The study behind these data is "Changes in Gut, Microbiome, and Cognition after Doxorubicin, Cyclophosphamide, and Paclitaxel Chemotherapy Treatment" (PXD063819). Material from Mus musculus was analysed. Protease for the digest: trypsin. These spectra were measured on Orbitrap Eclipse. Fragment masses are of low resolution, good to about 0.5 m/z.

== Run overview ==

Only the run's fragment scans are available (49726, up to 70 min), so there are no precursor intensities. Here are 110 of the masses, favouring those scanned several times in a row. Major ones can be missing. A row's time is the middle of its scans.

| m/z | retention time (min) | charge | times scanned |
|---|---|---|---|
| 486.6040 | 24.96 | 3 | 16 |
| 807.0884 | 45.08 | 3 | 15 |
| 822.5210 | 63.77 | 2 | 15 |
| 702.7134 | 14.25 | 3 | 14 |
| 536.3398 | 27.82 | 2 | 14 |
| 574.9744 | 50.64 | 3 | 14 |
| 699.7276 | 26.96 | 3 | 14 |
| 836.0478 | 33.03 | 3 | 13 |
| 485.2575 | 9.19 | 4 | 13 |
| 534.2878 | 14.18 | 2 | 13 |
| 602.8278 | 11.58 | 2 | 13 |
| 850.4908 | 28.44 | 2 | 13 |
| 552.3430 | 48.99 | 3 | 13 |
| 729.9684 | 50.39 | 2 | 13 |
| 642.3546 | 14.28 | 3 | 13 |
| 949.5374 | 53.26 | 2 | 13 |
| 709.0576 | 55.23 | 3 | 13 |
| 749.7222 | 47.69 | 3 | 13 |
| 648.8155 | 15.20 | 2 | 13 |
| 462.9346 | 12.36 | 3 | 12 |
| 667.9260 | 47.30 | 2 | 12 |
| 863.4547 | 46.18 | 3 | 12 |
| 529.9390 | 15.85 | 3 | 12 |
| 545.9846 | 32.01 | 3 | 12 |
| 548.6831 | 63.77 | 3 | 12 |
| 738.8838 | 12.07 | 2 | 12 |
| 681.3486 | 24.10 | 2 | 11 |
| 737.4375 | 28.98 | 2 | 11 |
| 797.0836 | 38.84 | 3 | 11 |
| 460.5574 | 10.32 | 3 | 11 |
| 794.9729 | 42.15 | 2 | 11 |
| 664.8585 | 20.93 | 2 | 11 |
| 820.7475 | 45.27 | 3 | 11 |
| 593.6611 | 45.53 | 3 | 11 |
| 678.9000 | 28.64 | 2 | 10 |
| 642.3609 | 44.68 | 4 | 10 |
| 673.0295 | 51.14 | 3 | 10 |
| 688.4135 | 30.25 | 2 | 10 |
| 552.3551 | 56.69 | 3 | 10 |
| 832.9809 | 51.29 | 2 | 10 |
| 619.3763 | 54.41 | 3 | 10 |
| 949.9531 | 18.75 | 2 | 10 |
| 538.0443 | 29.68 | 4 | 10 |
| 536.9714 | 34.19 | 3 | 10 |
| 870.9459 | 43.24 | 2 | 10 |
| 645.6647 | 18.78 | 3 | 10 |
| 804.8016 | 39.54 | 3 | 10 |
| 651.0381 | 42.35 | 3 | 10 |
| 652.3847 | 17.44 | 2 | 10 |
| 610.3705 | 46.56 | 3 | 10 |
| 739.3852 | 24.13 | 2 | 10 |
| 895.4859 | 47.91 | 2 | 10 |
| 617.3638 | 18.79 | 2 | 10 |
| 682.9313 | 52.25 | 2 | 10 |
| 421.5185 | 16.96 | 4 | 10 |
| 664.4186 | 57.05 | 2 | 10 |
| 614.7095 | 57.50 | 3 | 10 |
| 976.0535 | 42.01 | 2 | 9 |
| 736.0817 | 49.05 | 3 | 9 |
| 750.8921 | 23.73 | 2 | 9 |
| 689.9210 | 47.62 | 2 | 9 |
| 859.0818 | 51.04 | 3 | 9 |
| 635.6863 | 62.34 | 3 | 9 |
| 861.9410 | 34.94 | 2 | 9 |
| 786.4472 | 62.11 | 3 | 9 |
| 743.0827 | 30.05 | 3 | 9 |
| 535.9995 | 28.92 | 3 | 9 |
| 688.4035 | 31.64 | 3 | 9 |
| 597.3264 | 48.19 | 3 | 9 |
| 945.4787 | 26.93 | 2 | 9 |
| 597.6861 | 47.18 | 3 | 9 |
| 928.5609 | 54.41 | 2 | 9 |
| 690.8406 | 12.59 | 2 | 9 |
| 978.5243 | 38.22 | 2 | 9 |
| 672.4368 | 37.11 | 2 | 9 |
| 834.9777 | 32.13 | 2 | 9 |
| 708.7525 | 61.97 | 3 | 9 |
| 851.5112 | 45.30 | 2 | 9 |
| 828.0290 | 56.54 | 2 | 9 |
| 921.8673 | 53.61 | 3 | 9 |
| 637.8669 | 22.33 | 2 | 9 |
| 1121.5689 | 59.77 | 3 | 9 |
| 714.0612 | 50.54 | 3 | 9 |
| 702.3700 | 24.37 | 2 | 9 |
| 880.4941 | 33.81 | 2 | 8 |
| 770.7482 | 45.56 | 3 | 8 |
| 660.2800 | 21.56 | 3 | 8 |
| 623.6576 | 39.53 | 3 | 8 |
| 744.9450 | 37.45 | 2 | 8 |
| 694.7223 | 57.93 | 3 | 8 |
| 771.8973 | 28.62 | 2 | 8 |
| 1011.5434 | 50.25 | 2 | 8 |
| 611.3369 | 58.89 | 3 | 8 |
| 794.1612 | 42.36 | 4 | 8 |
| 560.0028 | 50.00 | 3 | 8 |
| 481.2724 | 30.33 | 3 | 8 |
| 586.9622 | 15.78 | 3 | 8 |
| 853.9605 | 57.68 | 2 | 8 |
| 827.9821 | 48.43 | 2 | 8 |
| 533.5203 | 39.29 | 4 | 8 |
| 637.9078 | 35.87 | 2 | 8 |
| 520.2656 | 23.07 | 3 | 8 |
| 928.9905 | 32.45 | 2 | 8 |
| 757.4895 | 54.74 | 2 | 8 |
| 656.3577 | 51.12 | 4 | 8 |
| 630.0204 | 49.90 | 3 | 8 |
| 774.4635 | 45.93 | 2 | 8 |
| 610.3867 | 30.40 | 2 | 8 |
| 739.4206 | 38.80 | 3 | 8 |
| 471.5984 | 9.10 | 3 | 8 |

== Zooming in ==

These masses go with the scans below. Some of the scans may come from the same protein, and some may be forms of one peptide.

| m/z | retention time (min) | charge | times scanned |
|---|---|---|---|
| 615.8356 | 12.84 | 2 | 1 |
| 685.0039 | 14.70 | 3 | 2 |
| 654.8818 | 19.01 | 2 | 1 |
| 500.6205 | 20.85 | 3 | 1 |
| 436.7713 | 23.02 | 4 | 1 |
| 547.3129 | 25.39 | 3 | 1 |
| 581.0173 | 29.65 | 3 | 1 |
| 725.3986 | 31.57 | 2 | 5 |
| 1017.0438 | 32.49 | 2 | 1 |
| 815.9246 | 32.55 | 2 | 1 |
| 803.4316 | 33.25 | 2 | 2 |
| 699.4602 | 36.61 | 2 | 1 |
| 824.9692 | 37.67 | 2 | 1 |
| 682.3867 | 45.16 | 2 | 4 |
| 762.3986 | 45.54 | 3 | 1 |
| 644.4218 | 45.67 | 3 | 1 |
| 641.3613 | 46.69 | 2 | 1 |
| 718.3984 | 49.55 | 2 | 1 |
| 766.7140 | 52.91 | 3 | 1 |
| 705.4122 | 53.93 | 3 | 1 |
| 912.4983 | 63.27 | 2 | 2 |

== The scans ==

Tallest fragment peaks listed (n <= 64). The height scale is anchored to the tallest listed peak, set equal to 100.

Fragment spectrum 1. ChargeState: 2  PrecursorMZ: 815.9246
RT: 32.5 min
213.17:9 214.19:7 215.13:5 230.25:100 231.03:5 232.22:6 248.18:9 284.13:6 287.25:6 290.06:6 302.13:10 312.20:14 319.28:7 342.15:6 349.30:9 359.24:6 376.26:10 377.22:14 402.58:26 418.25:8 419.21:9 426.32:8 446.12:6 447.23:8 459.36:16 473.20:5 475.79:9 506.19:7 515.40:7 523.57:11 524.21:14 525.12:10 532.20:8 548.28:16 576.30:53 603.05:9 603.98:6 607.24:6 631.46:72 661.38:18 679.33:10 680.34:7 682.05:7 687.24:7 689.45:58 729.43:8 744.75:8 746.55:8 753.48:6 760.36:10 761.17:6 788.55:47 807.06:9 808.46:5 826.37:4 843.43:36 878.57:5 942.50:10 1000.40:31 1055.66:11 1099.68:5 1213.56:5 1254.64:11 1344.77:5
Identified fragments: 232.22 is y2, 319.28 is y3, 418.25 is y4, 532.20 is y5, 631.46 is y6, 746.55 is y7, 843.43 is y8, 942.50 is y9, 1055.66 is y10, 1344.77 is y12, 287.25 is b1, 447.23 is b2, 576.30 is b3, 689.45 is b4, 788.55 is b5, 1000.40 is b7, 1099.68 is b8, 1213.56 is b9, 302.13 is y3-NH3, 515.40 is y5-NH3, 729.43 is y7-NH3, 826.37 is y8-NH3, 419.21 is a2, 548.28 is a3, 661.38 is a4, 760.36 is a5, 807.06 is parent-H2O(2+)
Call: (tmt)-GC(cam)EIVPDVNVSGR
Match probability: 99%
Source protein: Fermitin family homolog 1 (Fermt1, P59113)

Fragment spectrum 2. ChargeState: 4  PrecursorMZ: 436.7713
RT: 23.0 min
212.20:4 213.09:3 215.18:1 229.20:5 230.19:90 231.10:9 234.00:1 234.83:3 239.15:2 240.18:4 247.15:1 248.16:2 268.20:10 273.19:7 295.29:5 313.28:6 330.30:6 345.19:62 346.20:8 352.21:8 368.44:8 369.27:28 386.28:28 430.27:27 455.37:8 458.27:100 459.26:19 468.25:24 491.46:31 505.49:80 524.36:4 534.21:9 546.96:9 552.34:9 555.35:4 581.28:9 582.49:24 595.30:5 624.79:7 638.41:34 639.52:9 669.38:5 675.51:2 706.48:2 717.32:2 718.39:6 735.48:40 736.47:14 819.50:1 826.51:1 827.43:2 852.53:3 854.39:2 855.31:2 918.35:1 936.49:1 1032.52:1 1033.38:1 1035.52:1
Identified fragments: 369.27 is y3, 468.25 is y4, 234.83 is y4(2+), 581.28 is y5, 638.41 is y6, 735.48 is y7, 368.44 is y7(2+), 546.96 is y8(2+), 595.30 is y9(2+), 345.19 is b1, 458.27 is b2, 555.35 is b3, 505.49 is b5(2+), 582.49 is b7(2+), 352.21 is y3-NH3, 718.39 is y7-NH3, 430.27 is a2, 459.26 is b2 13C, 639.52 is y6 13C, 736.47 is y7 13C
Call: (tmt)-DLPPK(tmt)PGLVGHR
Match probability: 99%
Source protein: Glycerophosphoinositol inositolphosphodiesterase GDPD2 (Gdpd2, Q9ESM6)

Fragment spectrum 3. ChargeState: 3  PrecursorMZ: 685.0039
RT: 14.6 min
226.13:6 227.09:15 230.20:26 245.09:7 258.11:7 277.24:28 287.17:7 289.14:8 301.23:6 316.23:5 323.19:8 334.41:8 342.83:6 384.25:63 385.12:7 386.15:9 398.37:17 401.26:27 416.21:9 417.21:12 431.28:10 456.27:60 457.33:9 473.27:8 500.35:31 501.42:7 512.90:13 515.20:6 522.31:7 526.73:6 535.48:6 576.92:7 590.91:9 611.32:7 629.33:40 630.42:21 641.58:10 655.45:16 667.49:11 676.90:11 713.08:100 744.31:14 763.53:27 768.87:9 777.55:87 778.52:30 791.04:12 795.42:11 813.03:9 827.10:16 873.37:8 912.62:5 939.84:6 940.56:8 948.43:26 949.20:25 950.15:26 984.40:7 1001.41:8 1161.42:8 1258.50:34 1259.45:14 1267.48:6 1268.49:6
Identified fragments: 401.26 is y3, 500.35 is y4, 629.33 is y5, 744.31 is y6, 873.37 is y7, 1001.41 is y8, 1161.42 is y9, 1258.50 is y10, 791.04 is y13(2+), 473.27 is b2, 667.49 is b4, 334.41 is b4(2+), 795.42 is b5, 398.37 is b5(2+), 526.73 is b7(2+), 590.91 is b8(2+), 655.45 is b9(2+), 713.08 is b10(2+), 777.55 is b11(2+), 827.10 is b12(2+), 939.84 is b14(2+), 287.17 is y2-NH3, 611.32 is y5-H2O, 984.40 is y8-NH3, 456.27 is b2-NH3, 289.14 is a1, 457.33 is b2-NH3 13C, 630.42 is y5 13C, 1259.45 is y10 13C
Call: (tmt)-SRPPQPC(cam)QEDEVPER
Match probability: 99%
Source protein: Phospholipid phosphatase 2 (Plpp2, Q9DAX2)

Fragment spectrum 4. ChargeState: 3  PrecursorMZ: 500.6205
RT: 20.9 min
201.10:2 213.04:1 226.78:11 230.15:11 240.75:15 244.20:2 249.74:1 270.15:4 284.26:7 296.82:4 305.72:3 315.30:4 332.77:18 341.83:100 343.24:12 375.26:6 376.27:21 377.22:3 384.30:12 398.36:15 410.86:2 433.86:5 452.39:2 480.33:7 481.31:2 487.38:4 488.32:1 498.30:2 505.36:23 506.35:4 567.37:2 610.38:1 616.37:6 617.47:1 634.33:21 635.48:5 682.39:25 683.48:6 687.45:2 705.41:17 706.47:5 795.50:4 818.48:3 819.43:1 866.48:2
Identified fragments: 376.27 is y1, 505.36 is y2, 634.33 is y3, 705.41 is y4, 818.48 is y5, 343.24 is b1, 480.33 is b2, 240.75 is b2(2+), 567.37 is b3, 284.26 is b3(2+), 682.39 is b4, 341.83 is b4(2+), 795.50 is b5, 398.36 is b5(2+), 866.48 is b6, 433.86 is b6(2+), 487.38 is y2-H2O, 616.37 is y3-H2O, 332.77 is b4-H2O(2+), 315.30 is a1, 377.22 is y1 13C, 481.31 is b2 13C, 488.32 is y2-H2O 13C, 506.35 is y2 13C, 617.47 is y3-H2O 13C, 635.48 is y3 13C, 683.48 is b4 13C, 706.47 is y4 13C, 819.43 is y5 13C
Call: (tmt)-IHSDLAEEK(tmt)
Match probability: 99%
Source protein: Desmoglein-2 (Dsg2, O55111)

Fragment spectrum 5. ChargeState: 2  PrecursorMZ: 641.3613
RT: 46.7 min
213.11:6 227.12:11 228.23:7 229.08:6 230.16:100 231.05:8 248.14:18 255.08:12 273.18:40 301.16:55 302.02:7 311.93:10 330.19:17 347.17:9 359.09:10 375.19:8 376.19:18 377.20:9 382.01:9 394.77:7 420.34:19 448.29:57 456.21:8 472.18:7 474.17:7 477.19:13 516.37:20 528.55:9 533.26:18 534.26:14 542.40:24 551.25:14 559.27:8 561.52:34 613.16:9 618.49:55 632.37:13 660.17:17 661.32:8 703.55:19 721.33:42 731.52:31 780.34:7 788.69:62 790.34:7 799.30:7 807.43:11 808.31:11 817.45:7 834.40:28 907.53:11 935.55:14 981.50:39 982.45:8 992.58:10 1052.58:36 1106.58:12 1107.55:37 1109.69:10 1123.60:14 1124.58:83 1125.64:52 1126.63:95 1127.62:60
Identified fragments: 347.17 is y3, 551.25 is y5, 721.33 is y7, 834.40 is y8, 981.50 is y9, 301.16 is b1, 448.29 is b2, 561.52 is b3, 618.49 is b4, 731.52 is b5, 788.69 is b6, 935.55 is b7, 992.58 is b8, 1107.55 is b9, 330.19 is y3-NH3, 477.19 is y4-NH3, 817.45 is y8-NH3, 273.18 is a1, 420.34 is a2, 533.26 is a3 or y5-H2O, 632.37 is parent-H2O(2+), 982.45 is y9 13C
Call: (tmt)-AFIGLGFGDR
Match probability: 99%
Source protein: Adaptin ear-binding coat-associated protein 2 (Necap2, Q9D1J1)

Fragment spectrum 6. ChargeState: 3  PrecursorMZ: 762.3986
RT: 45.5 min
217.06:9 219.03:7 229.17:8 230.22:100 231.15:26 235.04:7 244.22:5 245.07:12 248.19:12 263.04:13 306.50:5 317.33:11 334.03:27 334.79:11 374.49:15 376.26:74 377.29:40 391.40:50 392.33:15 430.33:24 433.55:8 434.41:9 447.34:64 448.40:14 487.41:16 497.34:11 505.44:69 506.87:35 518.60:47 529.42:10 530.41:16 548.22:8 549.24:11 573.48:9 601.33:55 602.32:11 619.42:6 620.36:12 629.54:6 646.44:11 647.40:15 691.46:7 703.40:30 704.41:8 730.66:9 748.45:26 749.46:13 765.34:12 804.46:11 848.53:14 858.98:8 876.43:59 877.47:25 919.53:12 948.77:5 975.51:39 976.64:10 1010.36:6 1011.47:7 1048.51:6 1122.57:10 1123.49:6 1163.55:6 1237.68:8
Identified fragments: 376.26 is y1, 447.34 is y2, 646.44 is y4, 703.40 is y5, 804.46 is y6, 919.53 is y7, 1048.51 is y8, 1163.55 is y9, 317.33 is b1, 430.33 is b2, 487.41 is b3, 244.22 is b3(2+), 601.33 is b4, 748.45 is b5, 876.43 is b6, 975.51 is b7, 1122.57 is b8, 1237.68 is b9, 619.42 is b9(2+), 629.54 is y4-NH3, 848.53 is a6, 448.40 is y2 13C, 602.32 is b4 13C, 704.41 is y5 13C, 749.46 is b5 13C, 877.47 is b6 13C, 976.64 is b7 13C, 1123.49 is b8 13C
Call: (tmt)-SIGNFQVFDEDTGQAAK(tmt)
Match probability: 99%
Source protein: Desmoglein-2 (Dsg2, O55111)

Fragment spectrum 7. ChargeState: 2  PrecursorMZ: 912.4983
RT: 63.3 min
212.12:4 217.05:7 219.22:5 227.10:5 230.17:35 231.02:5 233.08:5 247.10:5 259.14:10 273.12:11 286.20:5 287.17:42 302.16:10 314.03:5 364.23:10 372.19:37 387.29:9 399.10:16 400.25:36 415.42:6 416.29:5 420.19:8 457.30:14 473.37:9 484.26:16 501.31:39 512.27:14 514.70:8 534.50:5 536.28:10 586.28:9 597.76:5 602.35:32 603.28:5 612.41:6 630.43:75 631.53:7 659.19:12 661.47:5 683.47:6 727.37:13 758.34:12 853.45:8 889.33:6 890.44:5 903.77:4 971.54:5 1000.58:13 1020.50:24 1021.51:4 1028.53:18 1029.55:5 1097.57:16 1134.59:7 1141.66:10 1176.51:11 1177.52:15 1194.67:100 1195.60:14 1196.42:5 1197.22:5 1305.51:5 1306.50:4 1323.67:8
Identified fragments: 536.28 is y4, 683.47 is y5, 853.45 is y7, 1000.58 is y8, 1097.57 is y9, 1194.67 is y10, 597.76 is y10(2+), 1323.67 is y11, 287.17 is b1, 400.25 is b2, 501.31 is b3, 630.43 is b4, 727.37 is b5, 971.54 is b7, 1028.53 is b8, 1141.66 is b9, 273.12 is y2-NH3, 420.19 is y3-NH3, 1176.51 is y10-H2O, 1177.52 is y10-NH3, 484.26 is b3-NH3, 612.41 is b4-H2O, 259.14 is a1, 372.19 is a2, 473.37 is a3, 602.35 is a4, 631.53 is b4 13C, 1029.55 is b8 13C, 1195.60 is y10 13C
Call: (tmt)-GITEPPFGIFVFDR
Match probability: 99%
Source protein: Desmoglein-2 (Dsg2, O55111)

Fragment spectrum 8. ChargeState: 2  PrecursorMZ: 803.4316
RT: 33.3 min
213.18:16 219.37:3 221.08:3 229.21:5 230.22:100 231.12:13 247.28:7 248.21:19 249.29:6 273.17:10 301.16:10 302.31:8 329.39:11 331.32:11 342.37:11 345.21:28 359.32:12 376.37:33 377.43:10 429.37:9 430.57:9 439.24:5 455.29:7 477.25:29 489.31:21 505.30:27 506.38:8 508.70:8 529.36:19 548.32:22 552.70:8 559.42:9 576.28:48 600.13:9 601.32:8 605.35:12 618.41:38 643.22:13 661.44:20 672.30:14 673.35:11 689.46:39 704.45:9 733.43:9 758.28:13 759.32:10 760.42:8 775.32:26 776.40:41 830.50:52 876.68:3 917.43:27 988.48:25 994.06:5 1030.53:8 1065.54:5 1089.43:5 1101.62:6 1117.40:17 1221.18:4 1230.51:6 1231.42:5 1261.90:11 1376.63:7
Identified fragments: 376.37 is y1, 489.31 is y2, 618.41 is y3, 733.43 is y4, 830.50 is y5, 917.43 is y6, 1030.53 is y7, 1101.62 is y8, 345.21 is b1, 505.30 is b2, 576.28 is b3, 689.46 is b4, 776.40 is b5, 988.48 is b7, 1117.40 is b8, 1230.51 is b9, 359.32 is y1-NH3, 672.30 is b4-NH3, 477.25 is a2, 548.32 is a3, 661.44 is a4, 1089.43 is a8, 377.43 is y1 13C, 506.38 is b2 13C, 1231.42 is b9 13C
Call: (tmt)-DC(cam)ALSPDELK(tmt)
Match probability: 99%
Source protein: Mitochondrial Rho GTPase 1 (Rhot1, Q8BG51)

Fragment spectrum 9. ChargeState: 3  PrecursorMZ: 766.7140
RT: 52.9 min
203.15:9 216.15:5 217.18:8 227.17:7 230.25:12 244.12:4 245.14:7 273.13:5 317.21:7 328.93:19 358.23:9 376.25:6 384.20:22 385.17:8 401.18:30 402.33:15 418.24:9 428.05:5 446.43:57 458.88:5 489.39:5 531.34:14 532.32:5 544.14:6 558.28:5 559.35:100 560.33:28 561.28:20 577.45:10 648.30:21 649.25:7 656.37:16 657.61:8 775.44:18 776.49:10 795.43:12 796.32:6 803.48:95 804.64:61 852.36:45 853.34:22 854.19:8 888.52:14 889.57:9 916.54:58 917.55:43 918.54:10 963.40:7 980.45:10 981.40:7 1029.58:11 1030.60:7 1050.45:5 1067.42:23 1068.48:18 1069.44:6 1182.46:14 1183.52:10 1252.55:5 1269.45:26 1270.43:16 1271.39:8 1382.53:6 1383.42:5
Identified fragments: 401.18 is y3, 561.28 is y4, 648.30 is y5, 795.43 is y6, 852.36 is y7, 980.45 is y8, 1067.42 is y9, 1182.46 is y10, 1269.45 is y11, 1382.53 is y12, 317.21 is b1, 446.43 is b2, 559.35 is b3, 656.37 is b4, 328.93 is b4(2+), 803.48 is b5, 916.54 is b6, 1029.58 is b7, 384.20 is y3-NH3, 544.14 is y4-NH3, 963.40 is y8-NH3, 1050.45 is y9-NH3, 1252.55 is y11-NH3, 418.24 is a2, 531.34 is a3, 775.44 is a5, 888.52 is a6, 385.17 is y3-NH3 13C, 560.33 is b3 13C, 649.25 is y5 13C, 796.32 is y6 13C, 804.64 is b5 13C, 853.34 is y7 13C, 917.55 is b6 13C, 981.40 is y8 13C, 1030.60 is b7 13C, 1068.48 is y9 13C, 1183.52 is y10 13C, 1270.43 is y11 13C, 1383.42 is y12 13C
Call: (tmt)-SEIPFLISDSQGFSC(cam)PER
Match probability: 99%
Source protein: Desmoglein-2 (Dsg2, O55111)

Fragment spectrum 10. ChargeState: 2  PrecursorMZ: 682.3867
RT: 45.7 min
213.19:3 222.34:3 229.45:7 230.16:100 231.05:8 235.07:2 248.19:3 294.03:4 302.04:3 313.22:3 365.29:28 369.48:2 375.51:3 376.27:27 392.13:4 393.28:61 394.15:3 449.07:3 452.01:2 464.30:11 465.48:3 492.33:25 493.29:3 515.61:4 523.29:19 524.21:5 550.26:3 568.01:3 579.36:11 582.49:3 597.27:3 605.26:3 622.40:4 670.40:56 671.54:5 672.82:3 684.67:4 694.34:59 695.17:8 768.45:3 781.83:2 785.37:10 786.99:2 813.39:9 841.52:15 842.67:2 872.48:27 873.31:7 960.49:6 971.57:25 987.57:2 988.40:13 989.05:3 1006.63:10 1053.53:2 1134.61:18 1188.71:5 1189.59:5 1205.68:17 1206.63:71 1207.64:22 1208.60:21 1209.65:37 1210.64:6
Identified fragments: 376.27 is y1, 523.29 is y2, 670.40 is y3, 785.37 is y4, 872.48 is y5, 971.57 is y6, 393.28 is b1, 492.33 is b2, 579.36 is b3, 694.34 is b4, 841.52 is b5, 988.40 is b6, 768.45 is y4-NH3, 365.29 is a1, 464.30 is a2, 813.39 is a5, 960.49 is a6, 394.15 is b1 13C, 493.29 is b2 13C, 524.21 is y2 13C, 671.54 is y3 13C, 695.17 is b4 13C, 842.67 is b5 13C, 873.31 is y5 13C
Call: (tmt)-YVSDFFK(tmt)
Match probability: 99%
Source protein: Phospholipid phosphatase 2 (Plpp2, Q9DAX2) (or a close relative)

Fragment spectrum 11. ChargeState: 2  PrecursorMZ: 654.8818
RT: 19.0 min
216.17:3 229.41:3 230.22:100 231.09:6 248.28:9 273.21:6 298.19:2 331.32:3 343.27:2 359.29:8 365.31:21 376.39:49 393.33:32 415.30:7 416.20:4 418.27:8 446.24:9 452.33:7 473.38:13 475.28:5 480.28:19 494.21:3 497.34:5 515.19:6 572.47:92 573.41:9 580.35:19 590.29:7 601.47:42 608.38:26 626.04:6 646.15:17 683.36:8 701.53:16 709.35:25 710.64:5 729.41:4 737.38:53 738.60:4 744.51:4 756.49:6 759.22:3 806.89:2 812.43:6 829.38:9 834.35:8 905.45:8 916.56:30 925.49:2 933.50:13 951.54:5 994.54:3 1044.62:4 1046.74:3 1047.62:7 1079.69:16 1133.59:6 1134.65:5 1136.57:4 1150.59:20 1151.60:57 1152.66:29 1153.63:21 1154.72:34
Identified fragments: 376.39 is y1, 475.28 is y2, 572.47 is y3, 701.53 is y4, 415.30 is y5(2+), 916.56 is y6, 393.33 is b1, 480.28 is b2, 608.38 is b3, 737.38 is b4, 834.35 is b5, 933.50 is b6, 359.29 is y1-NH3, 812.43 is y5-NH3, 590.29 is b3-H2O, 365.31 is a1, 452.33 is a2, 580.35 is a3, 646.15 is parent-H2O(2+), 573.41 is y3 13C
Call: (tmt)-YSQEPVK(tmt)
Match probability: 99%
Source protein: U3 small nucleolar RNA-associated protein 15 homolog (Utp15, Q8C7V3)

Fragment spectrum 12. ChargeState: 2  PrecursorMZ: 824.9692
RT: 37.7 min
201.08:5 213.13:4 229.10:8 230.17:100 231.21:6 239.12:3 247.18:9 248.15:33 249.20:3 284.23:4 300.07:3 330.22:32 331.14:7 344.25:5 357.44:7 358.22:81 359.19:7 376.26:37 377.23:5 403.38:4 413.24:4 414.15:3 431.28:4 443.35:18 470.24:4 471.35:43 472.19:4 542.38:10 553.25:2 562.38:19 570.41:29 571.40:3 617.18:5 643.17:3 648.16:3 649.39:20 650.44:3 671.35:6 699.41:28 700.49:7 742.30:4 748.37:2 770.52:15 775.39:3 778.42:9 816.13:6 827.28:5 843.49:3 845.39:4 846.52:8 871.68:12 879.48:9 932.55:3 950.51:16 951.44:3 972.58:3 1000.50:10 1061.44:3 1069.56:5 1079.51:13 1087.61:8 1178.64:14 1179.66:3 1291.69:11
Identified fragments: 376.26 is y1, 562.38 is y2, 649.39 is y3, 778.42 is y4, 879.48 is y5, 950.51 is y6, 1079.51 is y7, 1178.64 is y8, 1291.69 is y9, 358.22 is b1, 471.35 is b2, 570.41 is b3, 699.41 is b4, 770.52 is b5, 871.68 is b6, 1000.50 is b7, 1087.61 is b8, 932.55 is y6-H2O, 1069.56 is b8-H2O, 330.22 is a1, 443.35 is a2, 542.38 is a3, 671.35 is a4, 843.49 is a6, 972.58 is a7, 816.13 is parent-H2O(2+), 377.23 is y1 13C, 472.19 is b2 13C, 571.40 is b3 13C, 650.44 is y3 13C, 700.49 is b4 13C, 951.44 is y6 13C, 1179.66 is y8 13C
Call: (tmt)-QIVEATESWK(tmt)
Match probability: 99%
Source protein: Intercellular adhesion molecule 2 (Icam2, P35330)

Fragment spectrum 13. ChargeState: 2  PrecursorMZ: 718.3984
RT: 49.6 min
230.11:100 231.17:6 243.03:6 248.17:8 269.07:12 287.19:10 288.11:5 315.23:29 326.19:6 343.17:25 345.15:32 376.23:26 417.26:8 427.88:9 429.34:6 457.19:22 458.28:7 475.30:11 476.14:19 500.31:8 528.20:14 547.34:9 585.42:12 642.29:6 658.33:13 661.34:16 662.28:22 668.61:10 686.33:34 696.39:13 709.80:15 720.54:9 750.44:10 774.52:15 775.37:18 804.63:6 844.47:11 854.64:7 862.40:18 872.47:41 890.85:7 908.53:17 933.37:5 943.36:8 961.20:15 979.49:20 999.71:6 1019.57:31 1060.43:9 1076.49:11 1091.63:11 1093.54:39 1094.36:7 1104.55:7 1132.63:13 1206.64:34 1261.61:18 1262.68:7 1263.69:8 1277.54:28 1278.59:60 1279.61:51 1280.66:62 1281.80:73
Identified fragments: 417.26 is y3, 750.44 is y5, 908.53 is y7, 979.49 is y8, 1093.54 is y9, 343.17 is b1, 457.19 is b2, 528.20 is b3, 585.42 is b4, 686.33 is b5, 872.47 is b6, 1019.57 is b7, 1132.63 is b8, 1261.61 is b9, 287.19 is y2-NH3, 1076.49 is y9-NH3, 854.64 is b6-H2O, 315.23 is a1, 429.34 is a2, 500.31 is a3, 844.47 is a6, 1104.55 is a8, 547.34 is y9(2+) or y4-NH3, 458.28 is b2 13C, 1094.36 is y9 13C, 1262.68 is b9 13C
Call: (tmt)-LNAGTWFLER
Match probability: 99%
Source protein: Glycerophosphoinositol inositolphosphodiesterase GDPD2 (Gdpd2, Q9ESM6)

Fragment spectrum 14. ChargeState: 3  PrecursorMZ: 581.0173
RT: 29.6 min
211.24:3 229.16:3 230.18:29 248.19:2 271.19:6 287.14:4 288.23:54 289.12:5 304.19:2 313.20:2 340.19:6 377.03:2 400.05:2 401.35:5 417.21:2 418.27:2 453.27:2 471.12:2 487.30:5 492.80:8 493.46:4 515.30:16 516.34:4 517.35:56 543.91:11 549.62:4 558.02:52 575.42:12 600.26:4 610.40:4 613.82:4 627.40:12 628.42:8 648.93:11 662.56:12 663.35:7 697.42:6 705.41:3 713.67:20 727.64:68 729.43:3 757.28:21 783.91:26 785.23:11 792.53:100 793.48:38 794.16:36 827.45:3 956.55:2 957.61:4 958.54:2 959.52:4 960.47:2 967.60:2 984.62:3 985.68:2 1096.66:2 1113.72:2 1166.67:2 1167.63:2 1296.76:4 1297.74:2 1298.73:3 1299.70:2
Identified fragments: 288.23 is y2, 417.21 is y3, 627.40 is y5, 984.62 is y6, 492.80 is y6(2+), 1113.72 is y7, 613.82 is y8(2+), 287.14 is b1, 401.35 is b2, 515.30 is b3, 628.42 is b4, 757.28 is b5, 558.02 is b6(2+), 727.64 is b9(2+), 783.91 is b10(2+), 271.19 is y2-NH3, 967.60 is y6-NH3, 487.30 is a3, 575.42 is parent-H2O(3+), 516.34 is b3 13C
Call: (tmt)-GNNLEK(tmt)PLELR
Match probability: 99%
Source protein: Desmoglein-2 (Dsg2, O55111)

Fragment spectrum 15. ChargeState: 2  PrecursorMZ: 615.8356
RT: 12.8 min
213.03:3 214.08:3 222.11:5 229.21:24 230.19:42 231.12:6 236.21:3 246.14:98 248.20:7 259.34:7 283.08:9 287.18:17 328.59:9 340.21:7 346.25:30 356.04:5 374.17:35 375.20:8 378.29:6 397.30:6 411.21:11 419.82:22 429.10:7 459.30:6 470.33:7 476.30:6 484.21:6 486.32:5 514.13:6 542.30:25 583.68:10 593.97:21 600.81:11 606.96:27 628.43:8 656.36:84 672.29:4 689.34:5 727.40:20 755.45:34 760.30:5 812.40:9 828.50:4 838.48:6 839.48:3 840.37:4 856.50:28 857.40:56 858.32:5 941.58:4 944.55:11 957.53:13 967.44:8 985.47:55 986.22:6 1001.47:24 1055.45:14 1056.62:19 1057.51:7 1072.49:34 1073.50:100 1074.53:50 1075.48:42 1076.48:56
Identified fragments: 246.14 is y2, 375.20 is y3, 476.30 is y4, 689.34 is y6, 760.30 is y7, 857.40 is y8, 944.55 is y9, 287.18 is b1, 374.17 is b2, 542.30 is b4, 656.36 is b5, 755.45 is b6, 856.50 is b7, 985.47 is b8, 1056.62 is b9, 229.21 is y2-NH3, 459.30 is y4-NH3, 672.29 is y6-NH3, 840.37 is y8-NH3, 838.48 is b7-H2O, 967.44 is b8-H2O, 346.25 is a2, 628.43 is a5, 727.40 is a6, 828.50 is a7, 957.53 is a8, 606.96 is parent-H2O(2+), 858.32 is y8 13C, 1057.51 is b9 13C
Call: (tmt)-GSPANVTEAR
Match probability: 99%
Source protein: Phospholipid phosphatase 2 (Plpp2, Q9DAX2)

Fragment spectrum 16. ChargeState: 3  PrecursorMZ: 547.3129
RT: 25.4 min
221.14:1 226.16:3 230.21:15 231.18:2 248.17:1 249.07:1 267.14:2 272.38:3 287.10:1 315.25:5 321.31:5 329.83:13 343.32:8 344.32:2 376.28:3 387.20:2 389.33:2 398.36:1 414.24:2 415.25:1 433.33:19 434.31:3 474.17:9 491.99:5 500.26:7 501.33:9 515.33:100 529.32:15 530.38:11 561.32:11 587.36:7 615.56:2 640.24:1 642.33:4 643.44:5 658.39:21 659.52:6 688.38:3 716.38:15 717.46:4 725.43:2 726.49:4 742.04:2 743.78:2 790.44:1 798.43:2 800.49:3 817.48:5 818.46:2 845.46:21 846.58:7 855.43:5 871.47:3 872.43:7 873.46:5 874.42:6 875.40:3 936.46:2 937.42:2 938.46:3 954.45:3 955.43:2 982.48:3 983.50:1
Identified fragments: 376.28 is y1, 433.33 is y2, 561.32 is y3, 658.39 is y4, 329.83 is y4(2+), 343.32 is b1, 474.17 is b2, 587.36 is b3, 716.38 is b4, 845.46 is b5, 982.48 is b6, 491.99 is b6(2+), 414.24 is b5-H2O(2+), 315.25 is a1, 688.38 is a4, 434.31 is y2 13C, 659.52 is y4 13C, 717.46 is b4 13C, 846.58 is b5 13C, 983.50 is b6 13C
Call: (tmt)-IMLEEHPQGK(tmt)
Match probability: 99%
Source protein: Intercellular adhesion molecule 2 (Icam2, P35330)

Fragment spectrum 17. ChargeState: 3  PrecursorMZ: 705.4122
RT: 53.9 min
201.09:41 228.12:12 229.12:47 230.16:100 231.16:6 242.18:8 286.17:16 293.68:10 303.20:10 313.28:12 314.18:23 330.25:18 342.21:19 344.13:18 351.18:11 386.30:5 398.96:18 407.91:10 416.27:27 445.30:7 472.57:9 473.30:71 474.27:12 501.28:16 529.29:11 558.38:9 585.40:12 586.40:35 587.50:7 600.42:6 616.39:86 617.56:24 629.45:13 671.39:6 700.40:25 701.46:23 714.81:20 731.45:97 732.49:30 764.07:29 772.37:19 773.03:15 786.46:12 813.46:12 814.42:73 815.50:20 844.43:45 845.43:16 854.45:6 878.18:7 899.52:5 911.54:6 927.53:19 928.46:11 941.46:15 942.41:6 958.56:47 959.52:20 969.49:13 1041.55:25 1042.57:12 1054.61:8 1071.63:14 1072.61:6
Identified fragments: 600.42 is y5, 844.43 is y7, 941.46 is y8, 529.29 is y9(2+), 586.40 is b3, 814.42 is b10(2+), 1041.55 is b5-NH3, 558.38 is a3, 845.43 is y7 13C, 942.41 is y8 13C, 1042.57 is b5-NH3 13C
Call: (tmt)-LQDDK(tmt)DPMLIVRGR
Match probability: 90%
Source protein: Single Ig IL-1-related receptor (Sigirr, Q9JLZ8)

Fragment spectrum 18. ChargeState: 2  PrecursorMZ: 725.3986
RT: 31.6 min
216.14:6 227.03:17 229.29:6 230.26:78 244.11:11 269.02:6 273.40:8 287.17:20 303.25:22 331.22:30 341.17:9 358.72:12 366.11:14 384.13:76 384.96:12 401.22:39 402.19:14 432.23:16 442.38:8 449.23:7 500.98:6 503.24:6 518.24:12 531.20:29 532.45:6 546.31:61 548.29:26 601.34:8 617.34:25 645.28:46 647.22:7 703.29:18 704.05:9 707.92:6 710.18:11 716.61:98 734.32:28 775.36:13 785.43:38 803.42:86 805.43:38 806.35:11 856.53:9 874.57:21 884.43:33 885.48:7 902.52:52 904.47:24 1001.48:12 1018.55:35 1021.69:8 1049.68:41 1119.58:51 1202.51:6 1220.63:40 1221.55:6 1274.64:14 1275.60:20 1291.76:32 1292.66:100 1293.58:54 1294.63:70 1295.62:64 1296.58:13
Identified fragments: 401.22 is y3, 548.29 is y4, 647.22 is y5, 734.32 is y6, 805.43 is y7, 904.47 is y8, 1018.55 is y9, 1119.58 is y10, 331.22 is b1, 432.23 is b2, 546.31 is b3, 645.28 is b4, 803.42 is b6, 902.52 is b7, 1049.68 is b8, 1275.60 is b10, 287.17 is y2-NH3, 531.20 is y4-NH3, 1001.48 is y9-NH3, 500.98 is y9-H2O(2+), 785.43 is b6-H2O, 303.25 is a1, 518.24 is a3, 617.34 is a4, 874.57 is a7, 1021.69 is a8, 716.61 is parent-H2O(2+), 402.19 is y3 13C, 806.35 is y7 13C
Call: (tmt)-TTNVASVFPER
Match probability: 99%
Source protein: Glycerophosphoinositol inositolphosphodiesterase GDPD2 (Gdpd2, Q9ESM6)

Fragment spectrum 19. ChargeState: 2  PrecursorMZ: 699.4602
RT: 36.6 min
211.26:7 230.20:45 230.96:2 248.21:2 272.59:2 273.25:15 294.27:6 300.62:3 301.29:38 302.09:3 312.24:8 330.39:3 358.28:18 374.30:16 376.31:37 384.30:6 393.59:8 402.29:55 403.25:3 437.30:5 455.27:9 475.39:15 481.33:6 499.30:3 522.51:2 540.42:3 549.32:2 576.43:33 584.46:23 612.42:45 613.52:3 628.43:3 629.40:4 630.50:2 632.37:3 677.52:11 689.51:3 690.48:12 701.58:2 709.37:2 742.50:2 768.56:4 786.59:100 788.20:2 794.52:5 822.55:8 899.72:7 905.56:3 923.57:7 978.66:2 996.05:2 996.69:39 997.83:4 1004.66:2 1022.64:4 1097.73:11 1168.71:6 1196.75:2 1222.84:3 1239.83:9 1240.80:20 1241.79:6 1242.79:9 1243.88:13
Identified fragments: 376.31 is y1, 475.39 is y2, 576.43 is y3, 689.51 is y4, 786.59 is y5, 899.72 is y6, 996.69 is y7, 1097.73 is y8, 549.32 is y8(2+), 301.29 is b1, 402.29 is b2, 499.30 is b3, 612.42 is b4, 822.55 is b6, 923.57 is b7, 1022.64 is b8, 358.28 is y1-H2O, 768.56 is y5-H2O, 978.66 is y7-H2O, 540.42 is y8-H2O(2+), 384.30 is b2-H2O, 481.33 is b3-H2O, 905.56 is b7-H2O, 1004.66 is b8-H2O, 273.25 is a1, 374.30 is a2, 584.46 is a4, 794.52 is a6, 690.48 is parent-H2O(2+), 403.25 is b2 13C, 613.52 is b4 13C, 997.83 is y7 13C
Call: (tmt)-ATPIPITVK(tmt)
Match probability: 99%
Source protein: Desmoglein-2 (Dsg2, O55111)

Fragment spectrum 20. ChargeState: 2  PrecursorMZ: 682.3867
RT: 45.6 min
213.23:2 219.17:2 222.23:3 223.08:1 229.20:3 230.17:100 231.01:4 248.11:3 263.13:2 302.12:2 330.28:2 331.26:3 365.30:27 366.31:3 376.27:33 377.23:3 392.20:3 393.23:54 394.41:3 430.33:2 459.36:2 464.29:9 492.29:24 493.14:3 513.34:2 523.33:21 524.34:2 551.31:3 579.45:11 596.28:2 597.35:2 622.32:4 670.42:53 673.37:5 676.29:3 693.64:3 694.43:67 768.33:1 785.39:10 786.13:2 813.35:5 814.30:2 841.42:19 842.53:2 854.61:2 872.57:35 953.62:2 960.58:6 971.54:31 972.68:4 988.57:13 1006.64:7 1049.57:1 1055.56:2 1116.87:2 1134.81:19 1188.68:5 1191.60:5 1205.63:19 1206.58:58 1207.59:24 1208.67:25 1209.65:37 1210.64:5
The same precursor as scan 10 and at about the same time. The peaks in common include that scan's b5, b6, y1, y2, y3, y4, y5 and y6.
Identified fragments: 376.27 is y1, 523.33 is y2, 670.42 is y3, 785.39 is y4, 872.57 is y5, 971.54 is y6, 393.23 is b1, 492.29 is b2, 579.45 is b3, 694.43 is b4, 841.42 is b5, 988.57 is b6, 676.29 is b4-H2O, 365.30 is a1, 464.29 is a2, 551.31 is a3, 813.35 is a5, 960.58 is a6, 673.37 is parent-H2O(2+), 377.23 is y1 13C, 394.41 is b1 13C, 493.14 is b2 13C, 524.34 is y2 13C, 842.53 is b5 13C, 972.68 is y6 13C
Call: (tmt)-YVSDFFK(tmt)
Match probability: 99%
Source protein: Phospholipid phosphatase 2 (Plpp2, Q9DAX2) (or a close relative)

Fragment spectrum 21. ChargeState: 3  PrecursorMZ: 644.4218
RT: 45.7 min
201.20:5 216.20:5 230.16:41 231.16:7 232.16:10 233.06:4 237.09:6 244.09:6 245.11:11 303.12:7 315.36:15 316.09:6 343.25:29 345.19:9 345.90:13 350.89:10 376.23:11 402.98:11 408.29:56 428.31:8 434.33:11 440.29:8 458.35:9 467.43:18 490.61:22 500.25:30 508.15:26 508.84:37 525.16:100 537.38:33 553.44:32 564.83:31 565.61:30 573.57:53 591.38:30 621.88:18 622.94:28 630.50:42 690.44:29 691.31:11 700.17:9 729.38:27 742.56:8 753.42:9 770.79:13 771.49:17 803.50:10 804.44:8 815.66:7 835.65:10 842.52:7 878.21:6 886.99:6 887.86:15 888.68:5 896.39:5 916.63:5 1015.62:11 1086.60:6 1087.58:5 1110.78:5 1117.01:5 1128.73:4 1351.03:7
Identified fragments: 376.23 is y1, 591.38 is y3, 690.44 is y4, 345.90 is y4(2+), 803.50 is y5, 916.63 is y6, 350.89 is b2(2+), 815.66 is b3, 408.29 is b3(2+), 1015.62 is b5, 508.15 is b5(2+), 1128.73 is b6, 564.83 is b6(2+), 621.88 is b7(2+), 1110.78 is b6-H2O, 691.31 is y4 13C
Call: (tmt)-K(tmt)LDLSIIVTNK(tmt)
Match probability: 99%
Source protein: Desmoglein-2 (Dsg2, O55111)

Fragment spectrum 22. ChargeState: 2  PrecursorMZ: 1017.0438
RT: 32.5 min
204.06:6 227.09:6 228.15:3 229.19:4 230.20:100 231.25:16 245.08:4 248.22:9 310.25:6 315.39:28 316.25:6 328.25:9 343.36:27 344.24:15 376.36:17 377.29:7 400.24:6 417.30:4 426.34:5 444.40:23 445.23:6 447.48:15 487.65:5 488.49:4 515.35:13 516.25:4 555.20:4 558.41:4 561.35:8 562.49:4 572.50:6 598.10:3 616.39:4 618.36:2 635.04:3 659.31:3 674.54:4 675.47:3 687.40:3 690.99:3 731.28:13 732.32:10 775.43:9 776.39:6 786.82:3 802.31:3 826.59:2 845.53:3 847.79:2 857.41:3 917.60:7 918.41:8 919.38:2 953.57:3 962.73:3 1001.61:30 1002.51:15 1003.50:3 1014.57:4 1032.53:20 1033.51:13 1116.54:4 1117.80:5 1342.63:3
Identified fragments: 376.36 is y1, 447.48 is y2, 561.35 is y3, 674.54 is y4, 775.43 is y5, 1001.61 is y7, 1116.54 is y8, 343.36 is b1, 444.40 is b2, 515.35 is b3, 616.39 is b4, 731.28 is b5, 802.31 is b6, 917.60 is b7, 1032.53 is b8, 426.34 is b2-H2O, 1014.57 is b8-H2O, 315.39 is a1, 445.23 is b2 13C, 516.25 is b3 13C, 1002.51 is y7 13C, 1033.51 is b8 13C
Call: (tmt)-ITATDADDPETLNAK(tmt)
Match probability: 99%
Source protein: Desmoglein-2 (Dsg2, O55111)

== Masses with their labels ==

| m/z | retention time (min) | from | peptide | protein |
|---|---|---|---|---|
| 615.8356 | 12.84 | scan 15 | (tmt)-GSPANVTEAR | Plpp2 |
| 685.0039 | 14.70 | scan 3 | (tmt)-SRPPQPC(cam)QEDEVPER | Plpp2 |
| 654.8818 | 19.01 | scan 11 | (tmt)-YSQEPVK(tmt) | Utp15 |
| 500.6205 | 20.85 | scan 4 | (tmt)-IHSDLAEEK(tmt) | Dsg2 |
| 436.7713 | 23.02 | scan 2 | (tmt)-DLPPK(tmt)PGLVGHR | Gdpd2 |
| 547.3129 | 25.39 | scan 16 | (tmt)-IMLEEHPQGK(tmt) | Icam2 |
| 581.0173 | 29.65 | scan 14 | (tmt)-GNNLEK(tmt)PLELR | Dsg2 |
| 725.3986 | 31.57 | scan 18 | (tmt)-TTNVASVFPER | Gdpd2 |
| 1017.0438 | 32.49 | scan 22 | (tmt)-ITATDADDPETLNAK(tmt) | Dsg2 |
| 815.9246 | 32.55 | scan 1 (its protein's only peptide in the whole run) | (tmt)-GC(cam)EIVPDVNVSGR | Fermt1 (rests on one peptide) |
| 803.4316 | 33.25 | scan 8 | (tmt)-DC(cam)ALSPDELK(tmt) | Rhot1 |
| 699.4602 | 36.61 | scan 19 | (tmt)-ATPIPITVK(tmt) | Dsg2 |
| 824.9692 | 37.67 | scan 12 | (tmt)-QIVEATESWK(tmt) | Icam2 |
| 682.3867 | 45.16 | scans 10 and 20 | (tmt)-YVSDFFK(tmt) | Plpp2 (or a close relative) |
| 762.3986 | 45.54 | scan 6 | (tmt)-SIGNFQVFDEDTGQAAK(tmt) | Dsg2 |
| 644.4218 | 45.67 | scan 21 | (tmt)-K(tmt)LDLSIIVTNK(tmt) | Dsg2 |
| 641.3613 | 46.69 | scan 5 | (tmt)-AFIGLGFGDR | Necap2 |
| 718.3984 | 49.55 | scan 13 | (tmt)-LNAGTWFLER | Gdpd2 |
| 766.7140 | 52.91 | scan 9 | (tmt)-SEIPFLISDSQGFSC(cam)PER | Dsg2 |
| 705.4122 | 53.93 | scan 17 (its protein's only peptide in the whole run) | (tmt)-LQDDK(tmt)DPMLIVRGR | Sigirr (rests on one peptide) |
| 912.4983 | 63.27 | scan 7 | (tmt)-GITEPPFGIFVFDR | Dsg2 |

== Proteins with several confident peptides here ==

- Scans 2, 13 and 18: 3 peptides of Glycerophosphoinositol inositolphosphodiesterase GDPD2 (Gdpd2, Q9ESM6). These scans cover residues 220-231, 279-289 and 305-314 of its 539 residues.
- Scans 3, 10, 15 and 20: 3 peptides of Phospholipid phosphatase 2 (Plpp2, Q9DAX2). These scans cover residues 151-160 and 241-262 of its 276 residues. 1 of the peptides could also come from a close relative.
- Scans 4, 6, 7, 9, 14, 19, 21 and 22: 8 peptides of Desmoglein-2 (Dsg2, O55111). These scans cover residues 78-86, 98-111, 141-151, 186-200, 352-362, 375-383, 414-430 and 571-588 of its 1122 residues.
- Scans 12 and 16: 2 peptides of Intercellular adhesion molecule 2 (Icam2, P35330). These scans cover residues 34-43 and 65-74 of its 277 residues.